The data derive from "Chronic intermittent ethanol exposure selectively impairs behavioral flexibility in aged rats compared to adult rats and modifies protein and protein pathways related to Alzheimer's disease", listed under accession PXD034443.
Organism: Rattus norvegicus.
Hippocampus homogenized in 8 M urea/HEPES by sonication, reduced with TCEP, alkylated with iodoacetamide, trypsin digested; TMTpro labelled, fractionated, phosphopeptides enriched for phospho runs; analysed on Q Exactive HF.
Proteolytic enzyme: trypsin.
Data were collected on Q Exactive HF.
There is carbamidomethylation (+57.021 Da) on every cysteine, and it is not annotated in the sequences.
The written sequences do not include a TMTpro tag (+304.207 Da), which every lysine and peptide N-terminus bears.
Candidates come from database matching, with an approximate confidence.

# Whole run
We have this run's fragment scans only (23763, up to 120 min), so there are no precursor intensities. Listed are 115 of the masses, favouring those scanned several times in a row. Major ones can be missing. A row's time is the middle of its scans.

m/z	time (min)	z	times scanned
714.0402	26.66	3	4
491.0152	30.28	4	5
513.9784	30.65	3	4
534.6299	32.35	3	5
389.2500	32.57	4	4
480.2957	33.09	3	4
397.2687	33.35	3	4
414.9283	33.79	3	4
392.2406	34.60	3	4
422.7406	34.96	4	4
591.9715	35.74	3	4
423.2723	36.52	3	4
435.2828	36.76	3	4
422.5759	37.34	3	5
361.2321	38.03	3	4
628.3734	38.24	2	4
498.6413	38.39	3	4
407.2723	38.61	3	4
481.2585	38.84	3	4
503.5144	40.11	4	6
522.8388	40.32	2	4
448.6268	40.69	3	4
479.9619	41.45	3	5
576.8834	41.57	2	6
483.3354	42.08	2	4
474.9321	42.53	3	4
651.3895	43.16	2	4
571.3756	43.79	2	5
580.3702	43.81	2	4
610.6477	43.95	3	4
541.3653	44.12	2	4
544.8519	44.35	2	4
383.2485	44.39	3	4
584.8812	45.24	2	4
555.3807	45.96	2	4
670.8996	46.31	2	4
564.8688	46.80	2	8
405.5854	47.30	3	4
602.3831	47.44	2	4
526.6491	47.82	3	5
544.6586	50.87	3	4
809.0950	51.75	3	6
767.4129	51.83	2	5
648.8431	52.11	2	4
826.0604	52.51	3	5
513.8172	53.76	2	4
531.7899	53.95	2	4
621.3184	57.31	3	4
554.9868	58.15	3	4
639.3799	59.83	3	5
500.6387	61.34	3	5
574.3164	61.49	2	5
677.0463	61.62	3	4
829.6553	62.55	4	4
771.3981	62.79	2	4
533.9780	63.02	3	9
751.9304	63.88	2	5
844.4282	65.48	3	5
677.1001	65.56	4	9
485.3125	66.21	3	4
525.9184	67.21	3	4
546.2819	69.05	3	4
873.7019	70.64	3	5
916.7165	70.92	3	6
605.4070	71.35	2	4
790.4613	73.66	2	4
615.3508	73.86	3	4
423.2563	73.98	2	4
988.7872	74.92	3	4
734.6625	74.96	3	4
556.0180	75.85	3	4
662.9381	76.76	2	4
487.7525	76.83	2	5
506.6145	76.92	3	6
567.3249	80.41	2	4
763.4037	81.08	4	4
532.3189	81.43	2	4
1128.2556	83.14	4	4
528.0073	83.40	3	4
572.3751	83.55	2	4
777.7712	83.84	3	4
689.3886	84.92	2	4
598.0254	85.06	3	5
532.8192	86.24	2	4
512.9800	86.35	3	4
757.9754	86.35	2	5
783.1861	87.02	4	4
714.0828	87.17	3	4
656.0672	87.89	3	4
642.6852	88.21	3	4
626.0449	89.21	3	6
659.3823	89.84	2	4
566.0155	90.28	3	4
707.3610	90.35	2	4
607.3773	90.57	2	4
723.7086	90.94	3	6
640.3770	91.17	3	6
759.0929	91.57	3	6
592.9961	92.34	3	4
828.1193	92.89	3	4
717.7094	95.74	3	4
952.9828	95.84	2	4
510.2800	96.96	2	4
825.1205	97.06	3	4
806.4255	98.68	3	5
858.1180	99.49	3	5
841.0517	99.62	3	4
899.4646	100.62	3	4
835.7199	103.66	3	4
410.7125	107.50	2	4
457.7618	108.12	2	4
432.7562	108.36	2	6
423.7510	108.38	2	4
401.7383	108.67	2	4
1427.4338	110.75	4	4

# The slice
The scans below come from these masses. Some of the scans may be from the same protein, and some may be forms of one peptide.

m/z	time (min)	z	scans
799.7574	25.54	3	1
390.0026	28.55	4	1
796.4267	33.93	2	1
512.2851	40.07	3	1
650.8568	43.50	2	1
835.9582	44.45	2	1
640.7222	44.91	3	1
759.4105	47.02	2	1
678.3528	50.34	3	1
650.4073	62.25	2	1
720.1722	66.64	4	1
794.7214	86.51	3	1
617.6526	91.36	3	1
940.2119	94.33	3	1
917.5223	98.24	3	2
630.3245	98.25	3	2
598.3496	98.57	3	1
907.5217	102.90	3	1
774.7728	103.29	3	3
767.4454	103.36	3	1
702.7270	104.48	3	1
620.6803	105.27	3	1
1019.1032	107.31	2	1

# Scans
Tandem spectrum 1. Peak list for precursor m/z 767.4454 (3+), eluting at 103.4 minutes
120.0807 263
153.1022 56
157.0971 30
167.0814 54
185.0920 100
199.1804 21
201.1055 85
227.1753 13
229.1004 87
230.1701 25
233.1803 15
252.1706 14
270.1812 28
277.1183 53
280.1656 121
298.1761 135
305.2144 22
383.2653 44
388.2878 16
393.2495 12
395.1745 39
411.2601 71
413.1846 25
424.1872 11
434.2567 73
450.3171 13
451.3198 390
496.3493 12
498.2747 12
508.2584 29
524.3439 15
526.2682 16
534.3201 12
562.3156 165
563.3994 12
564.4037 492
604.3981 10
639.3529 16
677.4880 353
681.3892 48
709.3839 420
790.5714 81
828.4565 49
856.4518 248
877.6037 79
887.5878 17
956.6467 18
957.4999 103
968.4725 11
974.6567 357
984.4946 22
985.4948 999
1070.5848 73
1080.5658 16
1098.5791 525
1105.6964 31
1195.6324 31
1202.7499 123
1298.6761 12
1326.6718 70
Assigned peaks: [(985.49, "b5"), (1098.58, "b6"), (564.40, "y2"), (709.38, "b3"), (451.32, "y1"), (974.66, "y6"), (677.49, "y3"), (120.08, "Imm-F"), (856.45, "b4"), (562.32, "b2"), (298.18, "int. PSI"), (1202.75, "y8"), (280.17, "int. PSI-H2O"), (957.50, "a5"), (185.09, "int. PS"), (229.10, "int. PM"), (201.11, "int. PM-CO"), (790.57, "y4"), (877.60, "y5"), (1070.58, "a6"), (434.26, "b1"), (411.26, "int. PSII"), (1326.67, "b8"), (167.08, "int. PS-H2O"), (277.12, "int. FE"), (828.46, "a4"), (681.39, "a3"), (1105.70, "y7"), (1195.63, "b7"), (157.10, "int. PS-CO"), (413.18, "int. PMPS"), (305.21, "cleaved tag"), (199.18, "int. II-CO"), (956.65, "y6-H2O"), (639.35, "int. PMPSII"), (1080.57, "b6-H2O"), (526.27, "int. PMPSI"), (524.34, "int. PSIIL"), (227.18, "int. II"), (1298.68, "a8"), (534.32, "a2"), (968.47, "b5-NH3"), (424.19, "int. FFE")]
Proposed sequence: EQFFEIPMPSIILK (confidence 99%)

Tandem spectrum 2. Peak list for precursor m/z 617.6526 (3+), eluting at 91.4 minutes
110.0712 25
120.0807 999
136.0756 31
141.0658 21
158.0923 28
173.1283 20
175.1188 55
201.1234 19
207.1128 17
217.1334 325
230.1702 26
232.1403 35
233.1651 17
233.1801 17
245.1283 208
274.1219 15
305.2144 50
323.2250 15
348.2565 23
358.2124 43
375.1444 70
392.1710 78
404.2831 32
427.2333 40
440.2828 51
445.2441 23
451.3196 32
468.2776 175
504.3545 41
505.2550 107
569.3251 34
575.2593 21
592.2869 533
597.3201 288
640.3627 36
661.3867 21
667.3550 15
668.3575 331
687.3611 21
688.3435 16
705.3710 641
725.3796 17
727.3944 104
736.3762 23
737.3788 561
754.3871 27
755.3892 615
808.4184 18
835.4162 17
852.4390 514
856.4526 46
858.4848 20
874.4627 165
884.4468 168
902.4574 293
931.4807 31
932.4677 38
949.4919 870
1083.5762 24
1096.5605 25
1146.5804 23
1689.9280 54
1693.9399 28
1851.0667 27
Assigned peaks: [(120.08, "Imm-F"), (949.49, "y8"), (705.37, "y6"), (755.39, "b4"), (737.38, "b4-H2O"), (592.29, "y5"), (852.44, "y7"), (668.36, "b3"), (217.13, "int. FP-CO"), (902.46, "b5"), (597.32, "b2"), (245.13, "int. FP"), (468.28, "b1"), (884.45, "b5-H2O"), (874.46, "a5"), (505.26, "y4"), (727.39, "a4"), (392.17, "y3"), (375.14, "y3-NH3"), (175.12, "y1"), (440.28, "a1"), (305.21, "cleaved tag"), (358.21, "int. PFL"), (932.47, "y8-NH3"), (640.36, "a3"), (232.14, "y2"), (569.33, "a2"), (931.48, "y8-H2O"), (136.08, "Imm-Y"), (158.09, "y1-NH3"), (1096.56, "y9"), (445.24, "int. PFLS"), (1146.58, "b7"), (575.26, "y5-NH3"), (687.36, "y6-H2O"), (173.13, "int. LS-CO"), (201.12, "int. LS"), (835.42, "y7-NH3"), (688.34, "y6-NH3"), (274.12, "int. LC")]
Proposed sequence: YEASFPFLSLCGR (confidence 99%)

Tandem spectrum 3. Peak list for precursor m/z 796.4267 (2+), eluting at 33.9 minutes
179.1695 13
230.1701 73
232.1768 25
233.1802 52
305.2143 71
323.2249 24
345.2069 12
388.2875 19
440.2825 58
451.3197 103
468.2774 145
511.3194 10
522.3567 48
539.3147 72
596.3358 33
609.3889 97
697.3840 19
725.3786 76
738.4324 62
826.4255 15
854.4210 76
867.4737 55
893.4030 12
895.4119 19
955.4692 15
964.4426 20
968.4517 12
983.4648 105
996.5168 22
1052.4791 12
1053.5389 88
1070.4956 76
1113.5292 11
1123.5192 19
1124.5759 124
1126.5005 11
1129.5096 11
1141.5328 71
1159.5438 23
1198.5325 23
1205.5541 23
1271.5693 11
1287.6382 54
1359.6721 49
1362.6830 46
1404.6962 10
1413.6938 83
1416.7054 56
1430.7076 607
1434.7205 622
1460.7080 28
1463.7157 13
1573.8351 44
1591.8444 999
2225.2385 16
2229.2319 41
Assigned peaks: [(1591.84, "prec"), (468.28, "b1"), (1124.58, "y8"), (983.46, "b6"), (451.32, "y1"), (609.39, "y3"), (1053.54, "y7"), (854.42, "b5"), (725.38, "b4"), (1070.50, "b7"), (539.31, "b2"), (1141.53, "b8"), (305.21, "cleaved tag"), (738.43, "y4"), (440.28, "a1"), (867.47, "y5"), (522.36, "y2"), (596.34, "b3"), (996.52, "y6"), (697.38, "a4"), (1123.52, "b8-H2O"), (955.47, "a6"), (826.43, "a5"), (1052.48, "b7-H2O"), (511.32, "a2")]
Proposed sequence: YAGEEESAK (confidence 99%)

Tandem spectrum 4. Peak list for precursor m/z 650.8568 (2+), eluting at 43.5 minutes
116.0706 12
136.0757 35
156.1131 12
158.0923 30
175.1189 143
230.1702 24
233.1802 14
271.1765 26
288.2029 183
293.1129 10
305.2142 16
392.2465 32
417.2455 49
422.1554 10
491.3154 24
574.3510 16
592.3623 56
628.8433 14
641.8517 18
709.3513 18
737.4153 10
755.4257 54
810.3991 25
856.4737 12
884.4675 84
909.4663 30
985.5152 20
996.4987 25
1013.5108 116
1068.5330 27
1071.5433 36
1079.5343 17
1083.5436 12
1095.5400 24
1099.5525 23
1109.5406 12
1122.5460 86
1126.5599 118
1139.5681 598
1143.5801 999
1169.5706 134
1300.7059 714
Assigned peaks: [(1300.71, "prec"), (288.20, "y2"), (175.12, "y1"), (1013.51, "b6"), (884.47, "b5"), (592.36, "b3"), (755.43, "b4"), (417.25, "y3"), (136.08, "Imm-Y"), (392.25, "b1"), (909.47, "y7"), (158.09, "y1-NH3"), (271.18, "y2-NH3"), (810.40, "y6"), (491.32, "b2"), (985.52, "a6"), (641.85, "prec-H2O^2+"), (709.35, "y5"), (574.35, "b3-H2O"), (305.21, "cleaved tag"), (856.47, "a5"), (737.42, "b4-H2O"), (422.16, "int. YEE")]
Proposed sequence: SVTYEELR (confidence 99%)

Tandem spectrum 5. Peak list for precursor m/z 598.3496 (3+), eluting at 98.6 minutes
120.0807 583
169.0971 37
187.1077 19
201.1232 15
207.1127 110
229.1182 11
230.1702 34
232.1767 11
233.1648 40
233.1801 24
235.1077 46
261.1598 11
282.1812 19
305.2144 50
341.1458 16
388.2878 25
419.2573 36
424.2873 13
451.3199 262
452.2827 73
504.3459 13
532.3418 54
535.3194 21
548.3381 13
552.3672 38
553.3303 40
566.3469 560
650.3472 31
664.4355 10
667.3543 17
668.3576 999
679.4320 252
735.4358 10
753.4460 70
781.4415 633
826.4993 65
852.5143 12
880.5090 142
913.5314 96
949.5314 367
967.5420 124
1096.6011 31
Assigned peaks: [(668.36, "b3"), (781.44, "b4"), (120.08, "Imm-F"), (566.35, "y2"), (949.53, "b6-H2O"), (451.32, "y1"), (679.43, "y3"), (880.51, "b5"), (967.54, "b6"), (207.11, "int. SF-CO"), (913.53, "y5"), (452.28, "b1"), (753.45, "a4"), (826.50, "y4"), (305.21, "cleaved tag"), (235.11, "int. SF"), (553.33, "b2"), (233.16, "int. FL-CO"), (169.10, "int. VS-H2O"), (650.35, "b3-H2O"), (1096.60, "b7-H2O"), (535.32, "b2-H2O"), (187.11, "int. VS"), (201.12, "int. DI-CO"), (548.34, "y2-H2O"), (424.29, "a1"), (852.51, "a5"), (261.16, "int. FL"), (229.12, "int. DI")]
Proposed sequence: FTDIVSFLDK (confidence 99%)

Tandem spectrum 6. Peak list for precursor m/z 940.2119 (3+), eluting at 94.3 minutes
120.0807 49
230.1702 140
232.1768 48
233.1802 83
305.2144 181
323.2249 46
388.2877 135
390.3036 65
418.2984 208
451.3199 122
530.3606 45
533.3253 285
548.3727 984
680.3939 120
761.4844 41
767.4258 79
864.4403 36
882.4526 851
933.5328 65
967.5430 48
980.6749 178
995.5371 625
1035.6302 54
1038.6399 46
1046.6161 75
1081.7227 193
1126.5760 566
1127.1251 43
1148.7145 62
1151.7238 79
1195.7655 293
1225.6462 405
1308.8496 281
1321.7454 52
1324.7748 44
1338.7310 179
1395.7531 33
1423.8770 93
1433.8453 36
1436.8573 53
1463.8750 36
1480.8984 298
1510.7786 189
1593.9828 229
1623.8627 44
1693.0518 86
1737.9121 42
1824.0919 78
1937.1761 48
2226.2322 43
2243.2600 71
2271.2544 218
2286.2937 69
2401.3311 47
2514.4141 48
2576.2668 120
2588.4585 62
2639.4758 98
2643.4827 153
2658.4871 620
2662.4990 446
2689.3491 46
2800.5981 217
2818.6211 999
Assigned peaks: [(2818.62, "prec"), (548.37, "y2"), (882.45, "b5"), (995.54, "b6"), (1126.58, "b7"), (1225.65, "b8"), (1480.90, "y8"), (1195.77, "y5"), (533.33, "b2"), (1308.85, "y6"), (1593.98, "y9"), (2271.25, "b15"), (418.30, "b1"), (1081.72, "y4"), (1510.78, "b11"), (305.21, "cleaved tag"), (1338.73, "b9"), (980.67, "y3"), (451.32, "y1"), (680.39, "b3"), (1423.88, "y7"), (1693.05, "y10"), (767.43, "b4"), (1824.09, "y11"), (2243.26, "a15"), (2286.29, "y15"), (390.30, "a1"), (120.08, "Imm-F"), (1937.18, "y12"), (967.54, "a6"), (2401.33, "y16"), (530.36, "y2-H2O"), (1623.86, "b12"), (1127.13, "b15-H2O^2+"), (1737.91, "b13"), (761.48, "int. INTK"), (1463.88, "y8-NH3"), (864.44, "b5-H2O"), (1395.75, "b10")]
Proposed sequence: IDFSDIMVLGDINTKPK (confidence 99%)

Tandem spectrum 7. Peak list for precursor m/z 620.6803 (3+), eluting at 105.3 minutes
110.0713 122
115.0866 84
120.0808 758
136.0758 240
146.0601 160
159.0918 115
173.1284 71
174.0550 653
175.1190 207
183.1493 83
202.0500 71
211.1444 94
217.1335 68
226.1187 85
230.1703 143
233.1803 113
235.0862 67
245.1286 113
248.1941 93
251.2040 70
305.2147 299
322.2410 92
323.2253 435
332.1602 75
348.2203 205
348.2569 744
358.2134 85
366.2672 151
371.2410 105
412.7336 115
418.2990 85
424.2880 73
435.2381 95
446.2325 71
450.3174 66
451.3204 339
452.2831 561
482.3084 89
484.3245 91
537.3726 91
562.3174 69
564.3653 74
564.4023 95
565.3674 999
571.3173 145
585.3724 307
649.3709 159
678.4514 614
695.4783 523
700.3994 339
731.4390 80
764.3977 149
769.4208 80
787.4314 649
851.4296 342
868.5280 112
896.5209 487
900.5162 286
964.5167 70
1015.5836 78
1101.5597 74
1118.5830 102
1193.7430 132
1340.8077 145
Assigned peaks: [(565.37, "b2"), (120.08, "Imm-F"), (787.43, "y7-CH4SO"), (678.45, "b3"), (452.28, "b1"), (896.52, "b4"), (851.43, "y7"), (700.40, "y6-CH4SO"), (585.37, "y5-CH4SO"), (305.21, "cleaved tag"), (900.52, "y8-CH4SO"), (175.12, "y1"), (649.37, "y5"), (764.40, "y6"), (159.09, "Imm-W"), (868.53, "a4"), (371.24, "y3-CH4SO"), (1118.58, "y9-CH4SO"), (435.24, "y3"), (484.32, "y4-CH4SO"), (537.37, "a2"), (424.29, "a1"), (964.52, "y8")]
Proposed sequence: FLIW[+31.9898]LSDTLLM[+15.9949]R (confidence 90%)

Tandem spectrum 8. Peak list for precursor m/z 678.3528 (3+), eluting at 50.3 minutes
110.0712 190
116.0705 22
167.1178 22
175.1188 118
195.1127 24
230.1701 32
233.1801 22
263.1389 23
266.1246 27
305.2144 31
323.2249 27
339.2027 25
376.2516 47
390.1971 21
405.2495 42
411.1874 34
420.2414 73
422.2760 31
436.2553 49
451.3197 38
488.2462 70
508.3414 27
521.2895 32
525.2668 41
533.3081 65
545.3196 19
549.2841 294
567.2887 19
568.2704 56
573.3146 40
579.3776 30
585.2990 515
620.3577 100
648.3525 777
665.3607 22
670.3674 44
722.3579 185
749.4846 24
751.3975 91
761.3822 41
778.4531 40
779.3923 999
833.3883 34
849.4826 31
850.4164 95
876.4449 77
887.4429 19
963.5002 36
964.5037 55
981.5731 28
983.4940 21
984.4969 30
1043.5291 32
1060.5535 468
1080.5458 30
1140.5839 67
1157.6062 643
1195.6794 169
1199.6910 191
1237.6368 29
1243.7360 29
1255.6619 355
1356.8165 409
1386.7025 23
Assigned peaks: [(779.39, "b4"), (648.35, "b3"), (1157.61, "y10"), (585.30, "y5"), (1060.55, "y9"), (549.28, "b2"), (110.07, "Imm-H"), (722.36, "y6"), (175.12, "y1"), (620.36, "a3"), (850.42, "y7"), (751.40, "a4"), (876.44, "b5"), (420.24, "b1"), (488.25, "y4"), (1140.58, "y10-NH3"), (533.31, "int. PPPLQ"), (568.27, "y5-NH3"), (436.26, "int. PPLQ"), (670.37, "int. PPPLQH"), (405.25, "int. PPPL"), (761.38, "b4-H2O"), (573.31, "int. PPLQH"), (963.50, "y8"), (833.39, "y7-NH3"), (411.19, "int. PPTD"), (1043.53, "y9-NH3"), (521.29, "a2"), (305.21, "cleaved tag"), (1237.64, "y11-NH3"), (266.12, "int. QH"), (339.20, "int. PLQ"), (195.11, "int. PP"), (167.12, "int. PP-CO"), (567.29, "y5-H2O")]
Proposed sequence: DEVMPPPLQHPPTDR (confidence 99%)
Likely interfering peptide: ATMGLAGK/2 at m/z 678.91, with y1 451.32, y2 508.34, y3 579.38, b4 665.36, y5 749.48, b6 849.48, y7 981.57

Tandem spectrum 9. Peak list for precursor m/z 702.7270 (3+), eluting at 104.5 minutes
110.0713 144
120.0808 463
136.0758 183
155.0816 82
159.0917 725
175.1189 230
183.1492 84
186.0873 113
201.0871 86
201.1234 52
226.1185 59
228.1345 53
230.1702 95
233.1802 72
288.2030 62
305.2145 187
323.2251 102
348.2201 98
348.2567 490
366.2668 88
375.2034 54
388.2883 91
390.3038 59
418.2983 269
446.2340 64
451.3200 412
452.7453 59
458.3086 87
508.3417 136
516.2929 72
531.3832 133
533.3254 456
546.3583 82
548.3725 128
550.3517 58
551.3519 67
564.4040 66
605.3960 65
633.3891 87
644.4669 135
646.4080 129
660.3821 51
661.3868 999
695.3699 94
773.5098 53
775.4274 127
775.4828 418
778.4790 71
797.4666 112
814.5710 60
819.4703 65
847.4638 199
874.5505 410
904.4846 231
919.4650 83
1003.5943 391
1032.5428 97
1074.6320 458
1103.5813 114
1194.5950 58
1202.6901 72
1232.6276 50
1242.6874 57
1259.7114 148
Assigned peaks: [(661.39, "b3"), (159.09, "Imm-W"), (120.08, "Imm-F"), (1074.63, "y9"), (533.33, "b2"), (775.48, "y6"), (874.55, "y7"), (1003.59, "y8"), (418.30, "b1"), (904.48, "b5"), (175.12, "y1"), (847.46, "b4"), (305.21, "cleaved tag"), (1259.71, "y11"), (1103.58, "b7"), (186.09, "int. GQ"), (1032.54, "b6"), (633.39, "a3"), (201.09, "int. AE"), (1202.69, "y10"), (819.47, "a4"), (288.20, "y2"), (390.30, "a1"), (1242.69, "y11-NH3"), (375.20, "int. LNF"), (228.13, "int. LN"), (1232.63, "b8")]
Proposed sequence: LDQWGQAEVLNFLLR (confidence 99%)

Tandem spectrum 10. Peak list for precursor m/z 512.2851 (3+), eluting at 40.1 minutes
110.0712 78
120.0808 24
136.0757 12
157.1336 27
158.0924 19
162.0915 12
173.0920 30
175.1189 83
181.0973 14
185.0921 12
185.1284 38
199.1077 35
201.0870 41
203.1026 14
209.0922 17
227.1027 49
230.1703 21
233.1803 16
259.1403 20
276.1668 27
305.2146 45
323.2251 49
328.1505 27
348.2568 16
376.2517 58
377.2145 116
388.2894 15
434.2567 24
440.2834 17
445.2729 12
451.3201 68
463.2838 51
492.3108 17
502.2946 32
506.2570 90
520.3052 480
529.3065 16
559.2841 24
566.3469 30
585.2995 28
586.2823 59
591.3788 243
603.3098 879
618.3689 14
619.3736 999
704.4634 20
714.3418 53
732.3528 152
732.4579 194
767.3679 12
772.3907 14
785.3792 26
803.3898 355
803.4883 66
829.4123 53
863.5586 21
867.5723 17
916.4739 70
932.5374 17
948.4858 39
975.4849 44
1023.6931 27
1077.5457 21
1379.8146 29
Assigned peaks: [(619.37, "b4"), (603.31, "y5"), (520.31, "b3"), (803.39, "y7"), (591.38, "a4"), (732.46, "b5"), (732.35, "y6"), (377.21, "y3"), (506.26, "y4"), (175.12, "y1"), (916.47, "y8"), (803.49, "b6"), (586.28, "y5-NH3"), (376.25, "b1"), (714.34, "y6-H2O"), (463.28, "b2"), (227.10, "int. EP"), (305.21, "cleaved tag"), (201.09, "int. AE"), (185.13, "int. IA"), (199.11, "int. EP-CO"), (502.29, "b3-H2O"), (173.09, "int. AE-CO"), (585.30, "y5-H2O"), (328.15, "int. PET"), (276.17, "y2"), (157.13, "int. IA-CO"), (785.38, "y7-H2O"), (259.14, "y2-NH3"), (704.46, "a5"), (158.09, "y1-NH3"), (209.09, "int. EP-H2O"), (492.31, "a3"), (932.54, "b7"), (348.26, "a1"), (203.10, "int. TT"), (185.09, "int. TT-H2O"), (445.27, "b2-H2O")]
Proposed sequence: ASGVIAEPETTR (confidence 99%)

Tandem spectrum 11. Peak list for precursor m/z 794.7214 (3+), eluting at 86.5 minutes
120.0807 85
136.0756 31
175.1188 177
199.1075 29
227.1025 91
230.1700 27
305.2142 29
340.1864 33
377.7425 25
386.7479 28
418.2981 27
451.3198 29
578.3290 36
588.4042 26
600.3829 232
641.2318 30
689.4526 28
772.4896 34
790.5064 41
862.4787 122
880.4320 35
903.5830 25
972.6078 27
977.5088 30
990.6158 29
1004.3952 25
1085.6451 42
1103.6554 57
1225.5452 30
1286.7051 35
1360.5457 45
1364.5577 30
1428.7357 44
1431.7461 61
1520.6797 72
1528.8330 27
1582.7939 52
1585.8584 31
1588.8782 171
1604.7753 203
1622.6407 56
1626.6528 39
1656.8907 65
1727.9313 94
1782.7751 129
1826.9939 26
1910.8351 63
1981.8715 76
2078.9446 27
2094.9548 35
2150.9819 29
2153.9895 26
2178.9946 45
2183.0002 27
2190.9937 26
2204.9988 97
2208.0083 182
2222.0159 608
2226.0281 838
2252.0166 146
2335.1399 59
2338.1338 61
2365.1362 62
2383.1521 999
Assigned peaks: [(600.38, "y5"), (175.12, "y1"), (1782.78, "b14"), (862.48, "y7"), (120.08, "Imm-F"), (1981.87, "b16"), (1520.68, "b12"), (1910.84, "b15"), (880.43, "b6"), (2094.95, "b17"), (1225.55, "y11-NH3"), (977.51, "y8"), (305.21, "cleaved tag"), (2190.99, "b18-NH3")]
Proposed sequence: STNGDTFLGGEDFDQALLR, carrying a sodium ion in place of a proton (+21.982 Da) at an undetermined site (confidence 40%) / something unlisted (confidence 60%)

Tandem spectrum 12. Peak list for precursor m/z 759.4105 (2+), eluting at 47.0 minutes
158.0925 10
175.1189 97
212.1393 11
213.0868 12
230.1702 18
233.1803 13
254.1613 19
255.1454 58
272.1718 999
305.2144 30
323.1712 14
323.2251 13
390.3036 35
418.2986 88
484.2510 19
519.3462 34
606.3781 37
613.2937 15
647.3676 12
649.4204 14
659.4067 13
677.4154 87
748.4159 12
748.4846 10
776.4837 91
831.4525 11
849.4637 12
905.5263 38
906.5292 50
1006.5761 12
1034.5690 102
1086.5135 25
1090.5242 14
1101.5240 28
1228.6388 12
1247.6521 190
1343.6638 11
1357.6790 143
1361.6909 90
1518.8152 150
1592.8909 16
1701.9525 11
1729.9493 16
Assigned peaks: [(272.17, "y2"), (1034.57, "b7"), (175.12, "y1"), (776.48, "b5"), (418.30, "b1"), (677.42, "b4"), (255.15, "y2-NH3"), (905.53, "b6"), (606.38, "b3"), (390.30, "a1"), (519.35, "b2"), (305.21, "cleaved tag"), (484.25, "y4"), (254.16, "y2-H2O"), (613.29, "y5"), (649.42, "a4"), (659.41, "b4-H2O"), (1006.58, "a7"), (213.09, "int. PD"), (1228.64, "b9-H2O"), (158.09, "y1-NH3"), (748.48, "a5")]
Proposed sequence: ITSAVEEPDPR (confidence 99%)

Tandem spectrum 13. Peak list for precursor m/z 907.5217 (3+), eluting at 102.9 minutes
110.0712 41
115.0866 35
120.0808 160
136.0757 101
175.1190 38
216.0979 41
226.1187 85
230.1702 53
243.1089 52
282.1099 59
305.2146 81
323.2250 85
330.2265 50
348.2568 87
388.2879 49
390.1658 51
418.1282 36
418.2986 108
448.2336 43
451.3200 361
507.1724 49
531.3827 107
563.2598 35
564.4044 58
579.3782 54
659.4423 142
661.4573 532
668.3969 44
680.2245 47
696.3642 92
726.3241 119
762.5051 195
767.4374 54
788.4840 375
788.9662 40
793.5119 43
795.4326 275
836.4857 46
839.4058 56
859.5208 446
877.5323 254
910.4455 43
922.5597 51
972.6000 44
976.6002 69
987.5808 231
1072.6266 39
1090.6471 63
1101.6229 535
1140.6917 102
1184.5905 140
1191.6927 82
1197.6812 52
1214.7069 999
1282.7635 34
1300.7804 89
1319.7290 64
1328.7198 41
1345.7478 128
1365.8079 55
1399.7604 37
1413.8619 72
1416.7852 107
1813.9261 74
Assigned peaks: [(1214.71, "b8"), (1101.62, "b7"), (661.46, "y3"), (859.52, "b5"), (788.48, "b4"), (451.32, "y1"), (877.53, "y5"), (987.58, "b6"), (762.51, "y4"), (659.44, "b3"), (1345.75, "b9"), (418.30, "b1"), (531.38, "b2"), (1416.79, "b10"), (1191.69, "y8"), (305.21, "cleaved tag"), (976.60, "y6"), (1090.65, "y7"), (564.40, "y2"), (243.11, "int. QN"), (1197.68, "b8-NH3"), (216.10, "int. TN"), (1328.72, "b9-NH3"), (1072.63, "y7-H2O"), (1399.76, "b10-NH3")]
Proposed sequence: ILQEAQNLMALTNVDTPLK (confidence 99%)

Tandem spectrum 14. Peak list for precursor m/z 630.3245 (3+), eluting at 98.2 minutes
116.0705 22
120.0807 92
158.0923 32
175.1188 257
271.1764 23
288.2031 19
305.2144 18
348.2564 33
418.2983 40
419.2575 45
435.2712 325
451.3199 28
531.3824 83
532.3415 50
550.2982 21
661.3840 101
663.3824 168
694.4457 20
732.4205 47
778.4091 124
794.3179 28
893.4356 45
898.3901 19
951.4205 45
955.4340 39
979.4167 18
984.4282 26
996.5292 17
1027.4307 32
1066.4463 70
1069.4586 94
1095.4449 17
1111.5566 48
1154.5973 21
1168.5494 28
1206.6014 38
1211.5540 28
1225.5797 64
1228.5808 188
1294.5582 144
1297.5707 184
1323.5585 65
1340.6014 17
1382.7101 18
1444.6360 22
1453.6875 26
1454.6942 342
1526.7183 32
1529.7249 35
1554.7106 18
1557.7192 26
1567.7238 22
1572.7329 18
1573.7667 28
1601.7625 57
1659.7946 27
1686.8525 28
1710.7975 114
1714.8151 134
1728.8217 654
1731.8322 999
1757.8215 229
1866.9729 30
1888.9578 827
Assigned peaks: [(1888.96, "prec"), (1454.69, "b10"), (435.27, "y3"), (175.12, "y1"), (1228.58, "y10"), (663.38, "y5"), (778.41, "y6"), (661.38, "b3"), (120.08, "Imm-F"), (1601.76, "b11"), (532.34, "b2"), (1111.56, "b7"), (732.42, "b4"), (893.44, "y7"), (419.26, "b1"), (1027.43, "y8-NH3"), (158.09, "y1-NH3"), (1211.55, "y10-NH3"), (1573.77, "a11"), (1453.69, "y12-NH3"), (271.18, "y2-NH3"), (550.30, "y4"), (288.20, "y2"), (305.21, "cleaved tag"), (1340.60, "y11-NH3"), (996.53, "b6")]
Proposed sequence: NLEALEDDLDFLR with a sodium ion in place of a proton (+21.982 Da); the site is not settled (confidence 90%)

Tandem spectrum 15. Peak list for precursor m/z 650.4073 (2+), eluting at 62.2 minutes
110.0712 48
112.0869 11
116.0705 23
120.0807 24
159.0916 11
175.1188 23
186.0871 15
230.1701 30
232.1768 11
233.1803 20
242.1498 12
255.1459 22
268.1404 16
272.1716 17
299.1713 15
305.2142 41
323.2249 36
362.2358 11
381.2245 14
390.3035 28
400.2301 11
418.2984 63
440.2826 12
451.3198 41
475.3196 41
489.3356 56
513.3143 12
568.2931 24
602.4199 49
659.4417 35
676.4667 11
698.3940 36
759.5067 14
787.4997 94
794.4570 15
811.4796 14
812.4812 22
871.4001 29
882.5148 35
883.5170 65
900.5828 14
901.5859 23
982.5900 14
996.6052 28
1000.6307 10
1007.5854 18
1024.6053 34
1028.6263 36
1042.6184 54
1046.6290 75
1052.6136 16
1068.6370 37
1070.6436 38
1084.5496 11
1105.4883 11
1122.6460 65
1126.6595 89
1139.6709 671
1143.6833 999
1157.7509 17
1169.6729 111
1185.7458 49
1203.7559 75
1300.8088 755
Assigned peaks: [(787.50, "b5"), (418.30, "b1"), (489.34, "b2"), (602.42, "b3"), (305.21, "cleaved tag"), (698.39, "y6"), (882.51, "y8"), (659.44, "b4"), (390.30, "a1"), (116.07, "y1"), (255.15, "y2-NH3"), (272.17, "y2"), (794.46, "y7-NH3"), (811.48, "y7"), (759.51, "a5"), (900.58, "b6"), (513.31, "y4"), (400.23, "y3"), (112.09, "Imm-R-NH3")]
Proposed sequence: LALGQLQRP (confidence 90%)

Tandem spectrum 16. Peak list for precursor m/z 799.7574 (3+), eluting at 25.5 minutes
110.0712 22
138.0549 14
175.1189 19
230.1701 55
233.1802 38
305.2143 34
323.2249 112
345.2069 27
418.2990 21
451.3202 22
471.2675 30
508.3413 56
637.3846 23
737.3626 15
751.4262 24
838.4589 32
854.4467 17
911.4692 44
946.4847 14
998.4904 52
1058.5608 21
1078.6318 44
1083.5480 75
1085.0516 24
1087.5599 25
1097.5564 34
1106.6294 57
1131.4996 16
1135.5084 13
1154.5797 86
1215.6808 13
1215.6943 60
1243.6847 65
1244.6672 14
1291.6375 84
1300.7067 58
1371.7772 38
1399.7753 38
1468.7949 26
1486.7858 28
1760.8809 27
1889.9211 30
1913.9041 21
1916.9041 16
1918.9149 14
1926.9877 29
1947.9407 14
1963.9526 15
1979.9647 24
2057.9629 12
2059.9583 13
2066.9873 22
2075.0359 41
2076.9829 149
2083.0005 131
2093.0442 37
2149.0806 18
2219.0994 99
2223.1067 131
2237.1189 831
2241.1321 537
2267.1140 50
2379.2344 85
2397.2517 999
Assigned peaks: [(2397.25, "prec"), (911.47, "y9"), (305.21, "cleaved tag"), (471.27, "y4"), (1926.99, "b13"), (1486.79, "b8"), (175.12, "y1"), (854.45, "y8"), (737.36, "b4")]
Proposed sequence: SSEESTEKGPTGQPQAR (confidence 60%) / something unlisted (confidence 40%)

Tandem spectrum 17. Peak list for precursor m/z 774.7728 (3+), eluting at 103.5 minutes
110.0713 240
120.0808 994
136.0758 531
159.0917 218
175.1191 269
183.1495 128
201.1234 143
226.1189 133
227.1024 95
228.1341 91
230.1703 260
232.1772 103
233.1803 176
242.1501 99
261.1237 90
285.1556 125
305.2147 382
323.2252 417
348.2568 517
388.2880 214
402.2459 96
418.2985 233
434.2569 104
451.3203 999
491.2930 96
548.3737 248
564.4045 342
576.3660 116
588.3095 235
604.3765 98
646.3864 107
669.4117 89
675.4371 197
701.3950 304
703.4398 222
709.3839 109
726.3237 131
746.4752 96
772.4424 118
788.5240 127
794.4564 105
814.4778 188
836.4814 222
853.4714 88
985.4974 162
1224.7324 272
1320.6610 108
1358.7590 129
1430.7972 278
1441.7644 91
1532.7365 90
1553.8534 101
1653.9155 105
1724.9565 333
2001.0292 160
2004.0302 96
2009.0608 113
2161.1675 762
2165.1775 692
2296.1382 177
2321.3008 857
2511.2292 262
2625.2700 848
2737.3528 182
Assigned peaks: no assignments
Proposed sequence: unknown

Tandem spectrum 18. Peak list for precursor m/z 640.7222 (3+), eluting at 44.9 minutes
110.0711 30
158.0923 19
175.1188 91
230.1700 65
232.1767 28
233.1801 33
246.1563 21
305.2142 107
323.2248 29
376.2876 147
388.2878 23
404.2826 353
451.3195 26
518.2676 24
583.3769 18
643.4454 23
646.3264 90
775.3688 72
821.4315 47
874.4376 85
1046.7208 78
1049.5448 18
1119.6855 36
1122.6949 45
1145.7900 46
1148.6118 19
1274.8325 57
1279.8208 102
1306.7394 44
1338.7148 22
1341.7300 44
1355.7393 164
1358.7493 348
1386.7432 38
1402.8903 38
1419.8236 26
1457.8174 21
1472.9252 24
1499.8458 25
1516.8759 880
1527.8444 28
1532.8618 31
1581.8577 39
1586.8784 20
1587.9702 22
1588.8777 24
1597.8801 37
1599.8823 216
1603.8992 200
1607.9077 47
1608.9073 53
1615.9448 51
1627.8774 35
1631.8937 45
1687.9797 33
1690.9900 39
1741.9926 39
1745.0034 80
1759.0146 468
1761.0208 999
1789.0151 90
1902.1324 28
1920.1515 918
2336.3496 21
Assigned peaks: [(1920.15, "prec"), (1516.88, "y11"), (404.28, "b1"), (376.29, "a1"), (305.21, "cleaved tag"), (175.12, "y1"), (646.33, "y6"), (874.44, "y8"), (1046.72, "b4"), (775.37, "y7"), (1274.83, "b6"), (1145.79, "b5"), (1306.74, "y9"), (1402.89, "b7"), (1419.82, "y10"), (1499.85, "y11-NH3"), (518.27, "y5"), (643.45, "int. PLK"), (1587.97, "b9"), (246.16, "y2"), (158.09, "y1-NH3")]
Proposed sequence: VPLKVEQANSAR (confidence 99%)

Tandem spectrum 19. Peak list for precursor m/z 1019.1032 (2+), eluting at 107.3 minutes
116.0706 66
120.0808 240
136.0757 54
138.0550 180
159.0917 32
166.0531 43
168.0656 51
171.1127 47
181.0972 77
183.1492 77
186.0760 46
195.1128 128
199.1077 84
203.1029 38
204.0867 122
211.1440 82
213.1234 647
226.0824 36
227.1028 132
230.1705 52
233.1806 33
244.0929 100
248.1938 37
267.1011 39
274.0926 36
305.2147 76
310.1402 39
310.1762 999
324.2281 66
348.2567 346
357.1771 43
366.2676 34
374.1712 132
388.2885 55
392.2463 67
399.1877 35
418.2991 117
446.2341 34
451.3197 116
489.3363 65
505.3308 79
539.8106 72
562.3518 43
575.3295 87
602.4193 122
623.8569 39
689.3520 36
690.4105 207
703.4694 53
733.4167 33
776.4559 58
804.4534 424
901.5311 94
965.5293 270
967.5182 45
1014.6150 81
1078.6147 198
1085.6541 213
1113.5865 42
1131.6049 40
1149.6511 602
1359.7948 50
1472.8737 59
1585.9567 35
Assigned peaks: [(310.18, "y3"), (213.12, "y2"), (1149.65, "b8"), (965.53, "b6"), (1085.65, "b8-CH4SO"), (1078.61, "b7"), (195.11, "y2-H2O"), (602.42, "b3"), (418.30, "b1"), (901.53, "b6-CH4SO"), (211.14, "int. PL"), (1014.62, "b7-CH4SO"), (183.15, "int. PL-CO"), (305.21, "cleaved tag"), (116.07, "y1"), (324.23, "int. PLL"), (489.34, "b2"), (1472.87, "b11"), (703.47, "b4"), (1359.79, "b10"), (1585.96, "b12")]
Proposed sequence: IALTM[+15.9949]DLAPLLLAAPPP (confidence 99%)

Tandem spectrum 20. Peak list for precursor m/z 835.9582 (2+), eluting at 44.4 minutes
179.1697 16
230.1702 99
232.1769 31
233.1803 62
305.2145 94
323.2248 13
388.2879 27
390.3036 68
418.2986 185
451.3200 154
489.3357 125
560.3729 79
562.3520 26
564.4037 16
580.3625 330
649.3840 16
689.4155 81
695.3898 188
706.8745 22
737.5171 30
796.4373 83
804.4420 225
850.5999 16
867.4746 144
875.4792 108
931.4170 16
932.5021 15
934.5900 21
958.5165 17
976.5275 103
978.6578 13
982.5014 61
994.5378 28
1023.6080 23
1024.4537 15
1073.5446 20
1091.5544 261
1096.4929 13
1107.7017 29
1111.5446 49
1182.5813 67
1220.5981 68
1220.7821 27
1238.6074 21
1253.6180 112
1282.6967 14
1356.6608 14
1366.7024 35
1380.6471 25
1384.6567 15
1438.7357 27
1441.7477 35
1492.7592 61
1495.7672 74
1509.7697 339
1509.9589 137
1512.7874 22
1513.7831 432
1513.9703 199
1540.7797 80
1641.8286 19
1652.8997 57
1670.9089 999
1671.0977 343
Assigned peaks: [(1670.91, "prec"), (580.36, "y2"), (1091.55, "b8"), (804.44, "b5"), (695.39, "y3"), (418.30, "b1"), (451.32, "y1"), (867.47, "y5"), (489.34, "b2"), (1253.62, "y9"), (875.48, "b6"), (976.53, "b7"), (305.21, "cleaved tag"), (796.44, "y4"), (689.42, "b4"), (560.37, "b3"), (390.30, "a1"), (1220.60, "b9"), (1182.58, "y8"), (982.50, "y6"), (1111.54, "y7"), (562.35, "y2-H2O"), (1073.54, "b8-H2O"), (958.52, "b7-H2O")]
Proposed sequence: LAAEDATN[+0.9840]EK (confidence 99%)

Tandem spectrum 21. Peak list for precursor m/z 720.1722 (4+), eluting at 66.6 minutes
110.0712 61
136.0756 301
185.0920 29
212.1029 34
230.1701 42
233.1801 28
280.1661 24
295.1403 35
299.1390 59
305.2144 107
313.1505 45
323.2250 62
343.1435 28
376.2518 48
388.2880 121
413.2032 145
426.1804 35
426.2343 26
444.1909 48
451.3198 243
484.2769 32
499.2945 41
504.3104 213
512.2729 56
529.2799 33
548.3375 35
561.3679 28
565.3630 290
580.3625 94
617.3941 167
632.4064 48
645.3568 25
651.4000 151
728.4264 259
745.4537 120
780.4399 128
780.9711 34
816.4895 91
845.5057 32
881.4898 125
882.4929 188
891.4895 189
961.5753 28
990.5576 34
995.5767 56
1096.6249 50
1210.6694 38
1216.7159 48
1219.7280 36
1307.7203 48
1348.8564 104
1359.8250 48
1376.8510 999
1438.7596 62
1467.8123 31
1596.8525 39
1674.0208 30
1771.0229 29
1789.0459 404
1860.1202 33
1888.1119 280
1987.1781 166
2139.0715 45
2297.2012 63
Assigned peaks: [(1376.85, "b7"), (1789.05, "b11"), (136.08, "Imm-Y"), (565.36, "y2"), (1888.11, "b12"), (728.43, "y3"), (451.32, "y1"), (504.31, "b2"), (891.49, "y4"), (617.39, "b3"), (1987.18, "b13"), (413.20, "int. PSID"), (745.45, "b4"), (305.21, "cleaved tag"), (1348.86, "a7"), (816.49, "b5"), (512.27, "int. PSIDV"), (1359.83, "b7-NH3"), (632.41, "int. AQK"), (376.25, "b1"), (548.34, "y2-NH3"), (780.97, "b9^2+"), (990.56, "y5"), (1860.12, "a12"), (1674.02, "b10"), (185.09, "int. PS"), (1771.02, "b11-H2O"), (561.37, "int. QK")]
Proposed sequence: AQIQAQKPSIDVVYYNK (confidence 99%)

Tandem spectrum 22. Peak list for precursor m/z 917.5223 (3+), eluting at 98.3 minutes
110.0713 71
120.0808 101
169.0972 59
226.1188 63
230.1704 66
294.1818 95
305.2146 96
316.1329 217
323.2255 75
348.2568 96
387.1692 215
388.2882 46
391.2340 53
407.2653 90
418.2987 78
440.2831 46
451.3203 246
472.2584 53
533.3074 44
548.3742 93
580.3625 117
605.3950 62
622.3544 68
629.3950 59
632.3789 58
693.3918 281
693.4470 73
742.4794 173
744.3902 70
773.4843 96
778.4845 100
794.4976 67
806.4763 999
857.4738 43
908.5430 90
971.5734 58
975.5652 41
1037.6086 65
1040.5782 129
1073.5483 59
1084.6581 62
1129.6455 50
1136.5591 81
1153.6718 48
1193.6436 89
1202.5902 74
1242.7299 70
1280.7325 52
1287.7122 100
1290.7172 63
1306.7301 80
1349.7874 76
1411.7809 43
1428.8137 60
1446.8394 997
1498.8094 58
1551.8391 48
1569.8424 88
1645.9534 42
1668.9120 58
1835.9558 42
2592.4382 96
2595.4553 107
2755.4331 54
Assigned peaks: [(806.48, "b5"), (693.39, "b4"), (451.32, "y1"), (316.13, "int. PAM[+15.9949]"), (387.17, "int. PAM[+15.9949]A"), (742.48, "b5-CH4SO"), (580.36, "y2"), (1287.71, "b10-H2O"), (778.48, "a5"), (305.21, "cleaved tag"), (294.18, "int. PPV"), (407.27, "int. IPPV"), (908.54, "y5"), (418.30, "b1"), (693.45, "y3"), (622.35, "b3"), (794.50, "y4"), (1428.81, "y10-NH3"), (629.40, "b4-CH4SO")]
Proposed sequence: IGM[+15.9949]AIPAM[+15.9949]AIPPVIMNTLEK (confidence 55%) / IGM[+15.9949]AIPAMAIPPVIM[+15.9949]NTLEK (confidence 35%)

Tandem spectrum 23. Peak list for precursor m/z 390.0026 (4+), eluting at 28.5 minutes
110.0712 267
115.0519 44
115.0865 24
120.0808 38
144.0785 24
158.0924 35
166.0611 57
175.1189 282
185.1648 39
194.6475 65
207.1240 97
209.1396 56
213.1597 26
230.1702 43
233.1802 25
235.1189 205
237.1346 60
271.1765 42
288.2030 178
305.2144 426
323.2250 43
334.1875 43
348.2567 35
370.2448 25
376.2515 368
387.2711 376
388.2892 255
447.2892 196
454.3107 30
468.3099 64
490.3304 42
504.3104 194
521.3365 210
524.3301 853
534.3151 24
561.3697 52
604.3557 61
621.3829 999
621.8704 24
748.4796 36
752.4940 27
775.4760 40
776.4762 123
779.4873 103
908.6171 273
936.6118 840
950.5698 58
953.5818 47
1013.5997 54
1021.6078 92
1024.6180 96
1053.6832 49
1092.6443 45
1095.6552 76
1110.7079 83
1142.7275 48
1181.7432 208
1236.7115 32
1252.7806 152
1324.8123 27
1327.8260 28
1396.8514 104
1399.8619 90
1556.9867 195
Assigned peaks: [(621.38, "y5"), (524.33, "y4"), (936.61, "b4"), (305.21, "cleaved tag"), (387.27, "y3"), (376.25, "b1"), (175.12, "y1"), (908.62, "a4"), (110.07, "Imm-H"), (1181.74, "y8"), (235.12, "int. PH"), (447.29, "b2"), (1556.99, "prec"), (504.31, "b3"), (288.20, "y2"), (207.12, "int. PH-CO"), (1110.71, "y7"), (604.36, "y5-NH3"), (237.13, "int. HV"), (209.14, "int. HV-CO"), (561.37, "int. AGK"), (1053.68, "y6"), (334.19, "int. PHV"), (271.18, "y2-NH3"), (490.33, "int. GK"), (185.16, "int. VL-CO"), (348.26, "a1"), (158.09, "y1-NH3"), (213.16, "int. VL"), (370.24, "y3-NH3")]
Proposed sequence: AAGKPHVLR (confidence 99%)

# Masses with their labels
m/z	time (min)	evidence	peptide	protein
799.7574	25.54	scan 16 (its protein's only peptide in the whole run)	SSEESTEKGPTGQPQAR (uncertain)	Ciz1, if the peptide is right (rests on one peptide)
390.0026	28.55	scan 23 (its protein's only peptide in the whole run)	AAGKPHVLR	Faap100 (rests on one peptide)
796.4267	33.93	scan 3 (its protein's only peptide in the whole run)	YAGEEESAK	Camsap1 (rests on one peptide)
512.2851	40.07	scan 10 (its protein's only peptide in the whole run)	ASGVIAEPETTR	Ppm1k (rests on one peptide)
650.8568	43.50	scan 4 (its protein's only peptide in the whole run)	SVTYEELR	Ociad1 (rests on one peptide)
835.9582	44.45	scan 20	LAAEDATN[+0.9840]EK	Nefl
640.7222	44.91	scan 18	VPLKVEQANSAR	Myo6
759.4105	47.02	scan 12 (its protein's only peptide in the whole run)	ITSAVEEPDPR	Dbh (rests on one peptide)
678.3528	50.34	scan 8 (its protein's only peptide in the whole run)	DEVMPPPLQHPPTDR	Strip1 (rests on one peptide)
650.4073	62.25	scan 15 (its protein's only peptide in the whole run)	LALGQLQRP	Bltp3b (rests on one peptide)
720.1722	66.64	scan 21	AQIQAQKPSIDVVYYNK	Sfxn3
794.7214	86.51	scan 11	STNGDTFLGGEDFDQALLR + a sodium ion in place of a proton (+21.982 Da) (site open) (only a guess)	Hspa9, if the peptide is right
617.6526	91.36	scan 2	YEASFPFLSLCGR	UPF0598 protein C8orf82 homolog (Q642A4)
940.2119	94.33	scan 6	IDFSDIMVLGDINTKPK	Slc12a2
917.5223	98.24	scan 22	IGM[+15.9949]AIPAM[+15.9949]AIPPVIMNTLEK (site uncertain)	Sfxn3
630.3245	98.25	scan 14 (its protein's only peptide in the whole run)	NLEALEDDLDFLR with a sodium ion in place of a proton (+21.982 Da); the site is not settled	Vbp1 (rests on one peptide)
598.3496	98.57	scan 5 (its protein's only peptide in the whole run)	FTDIVSFLDK	Epha6 (rests on one peptide)
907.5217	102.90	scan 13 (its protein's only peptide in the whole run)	ILQEAQNLMALTNVDTPLK	Cdc5l (rests on one peptide)
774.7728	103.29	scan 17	not assigned	-
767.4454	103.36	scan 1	EQFFEIPMPSIILK	Gdpd1
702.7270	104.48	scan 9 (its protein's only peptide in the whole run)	LDQWGQAEVLNFLLR	Ap4b1 (rests on one peptide)
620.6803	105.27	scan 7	FLIW[+31.9898]LSDTLLM[+15.9949]R	Gdpd1
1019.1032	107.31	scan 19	IALTM[+15.9949]DLAPLLLAAPPP	UPF0598 protein C8orf82 homolog (Q642A4)

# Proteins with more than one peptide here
- Scans 1 and 7: 2 peptides of Lysophospholipase D GDPD1 (Gdpd1, Q0VGK4). These scans cover residues 224-237 and 250-261 of its 314 residues.
- Scans 2 and 19: 2 peptides of UPF0598 protein C8orf82 homolog (Q642A4). These scans cover residues 90-102 and 202-218 of its 218 residues.
- Scans 21 and 22: 2 peptides of Sideroflexin-3 (Sfxn3, Q9JHY2). These scans cover residues 233-252 and 303-319 of its 321 residues.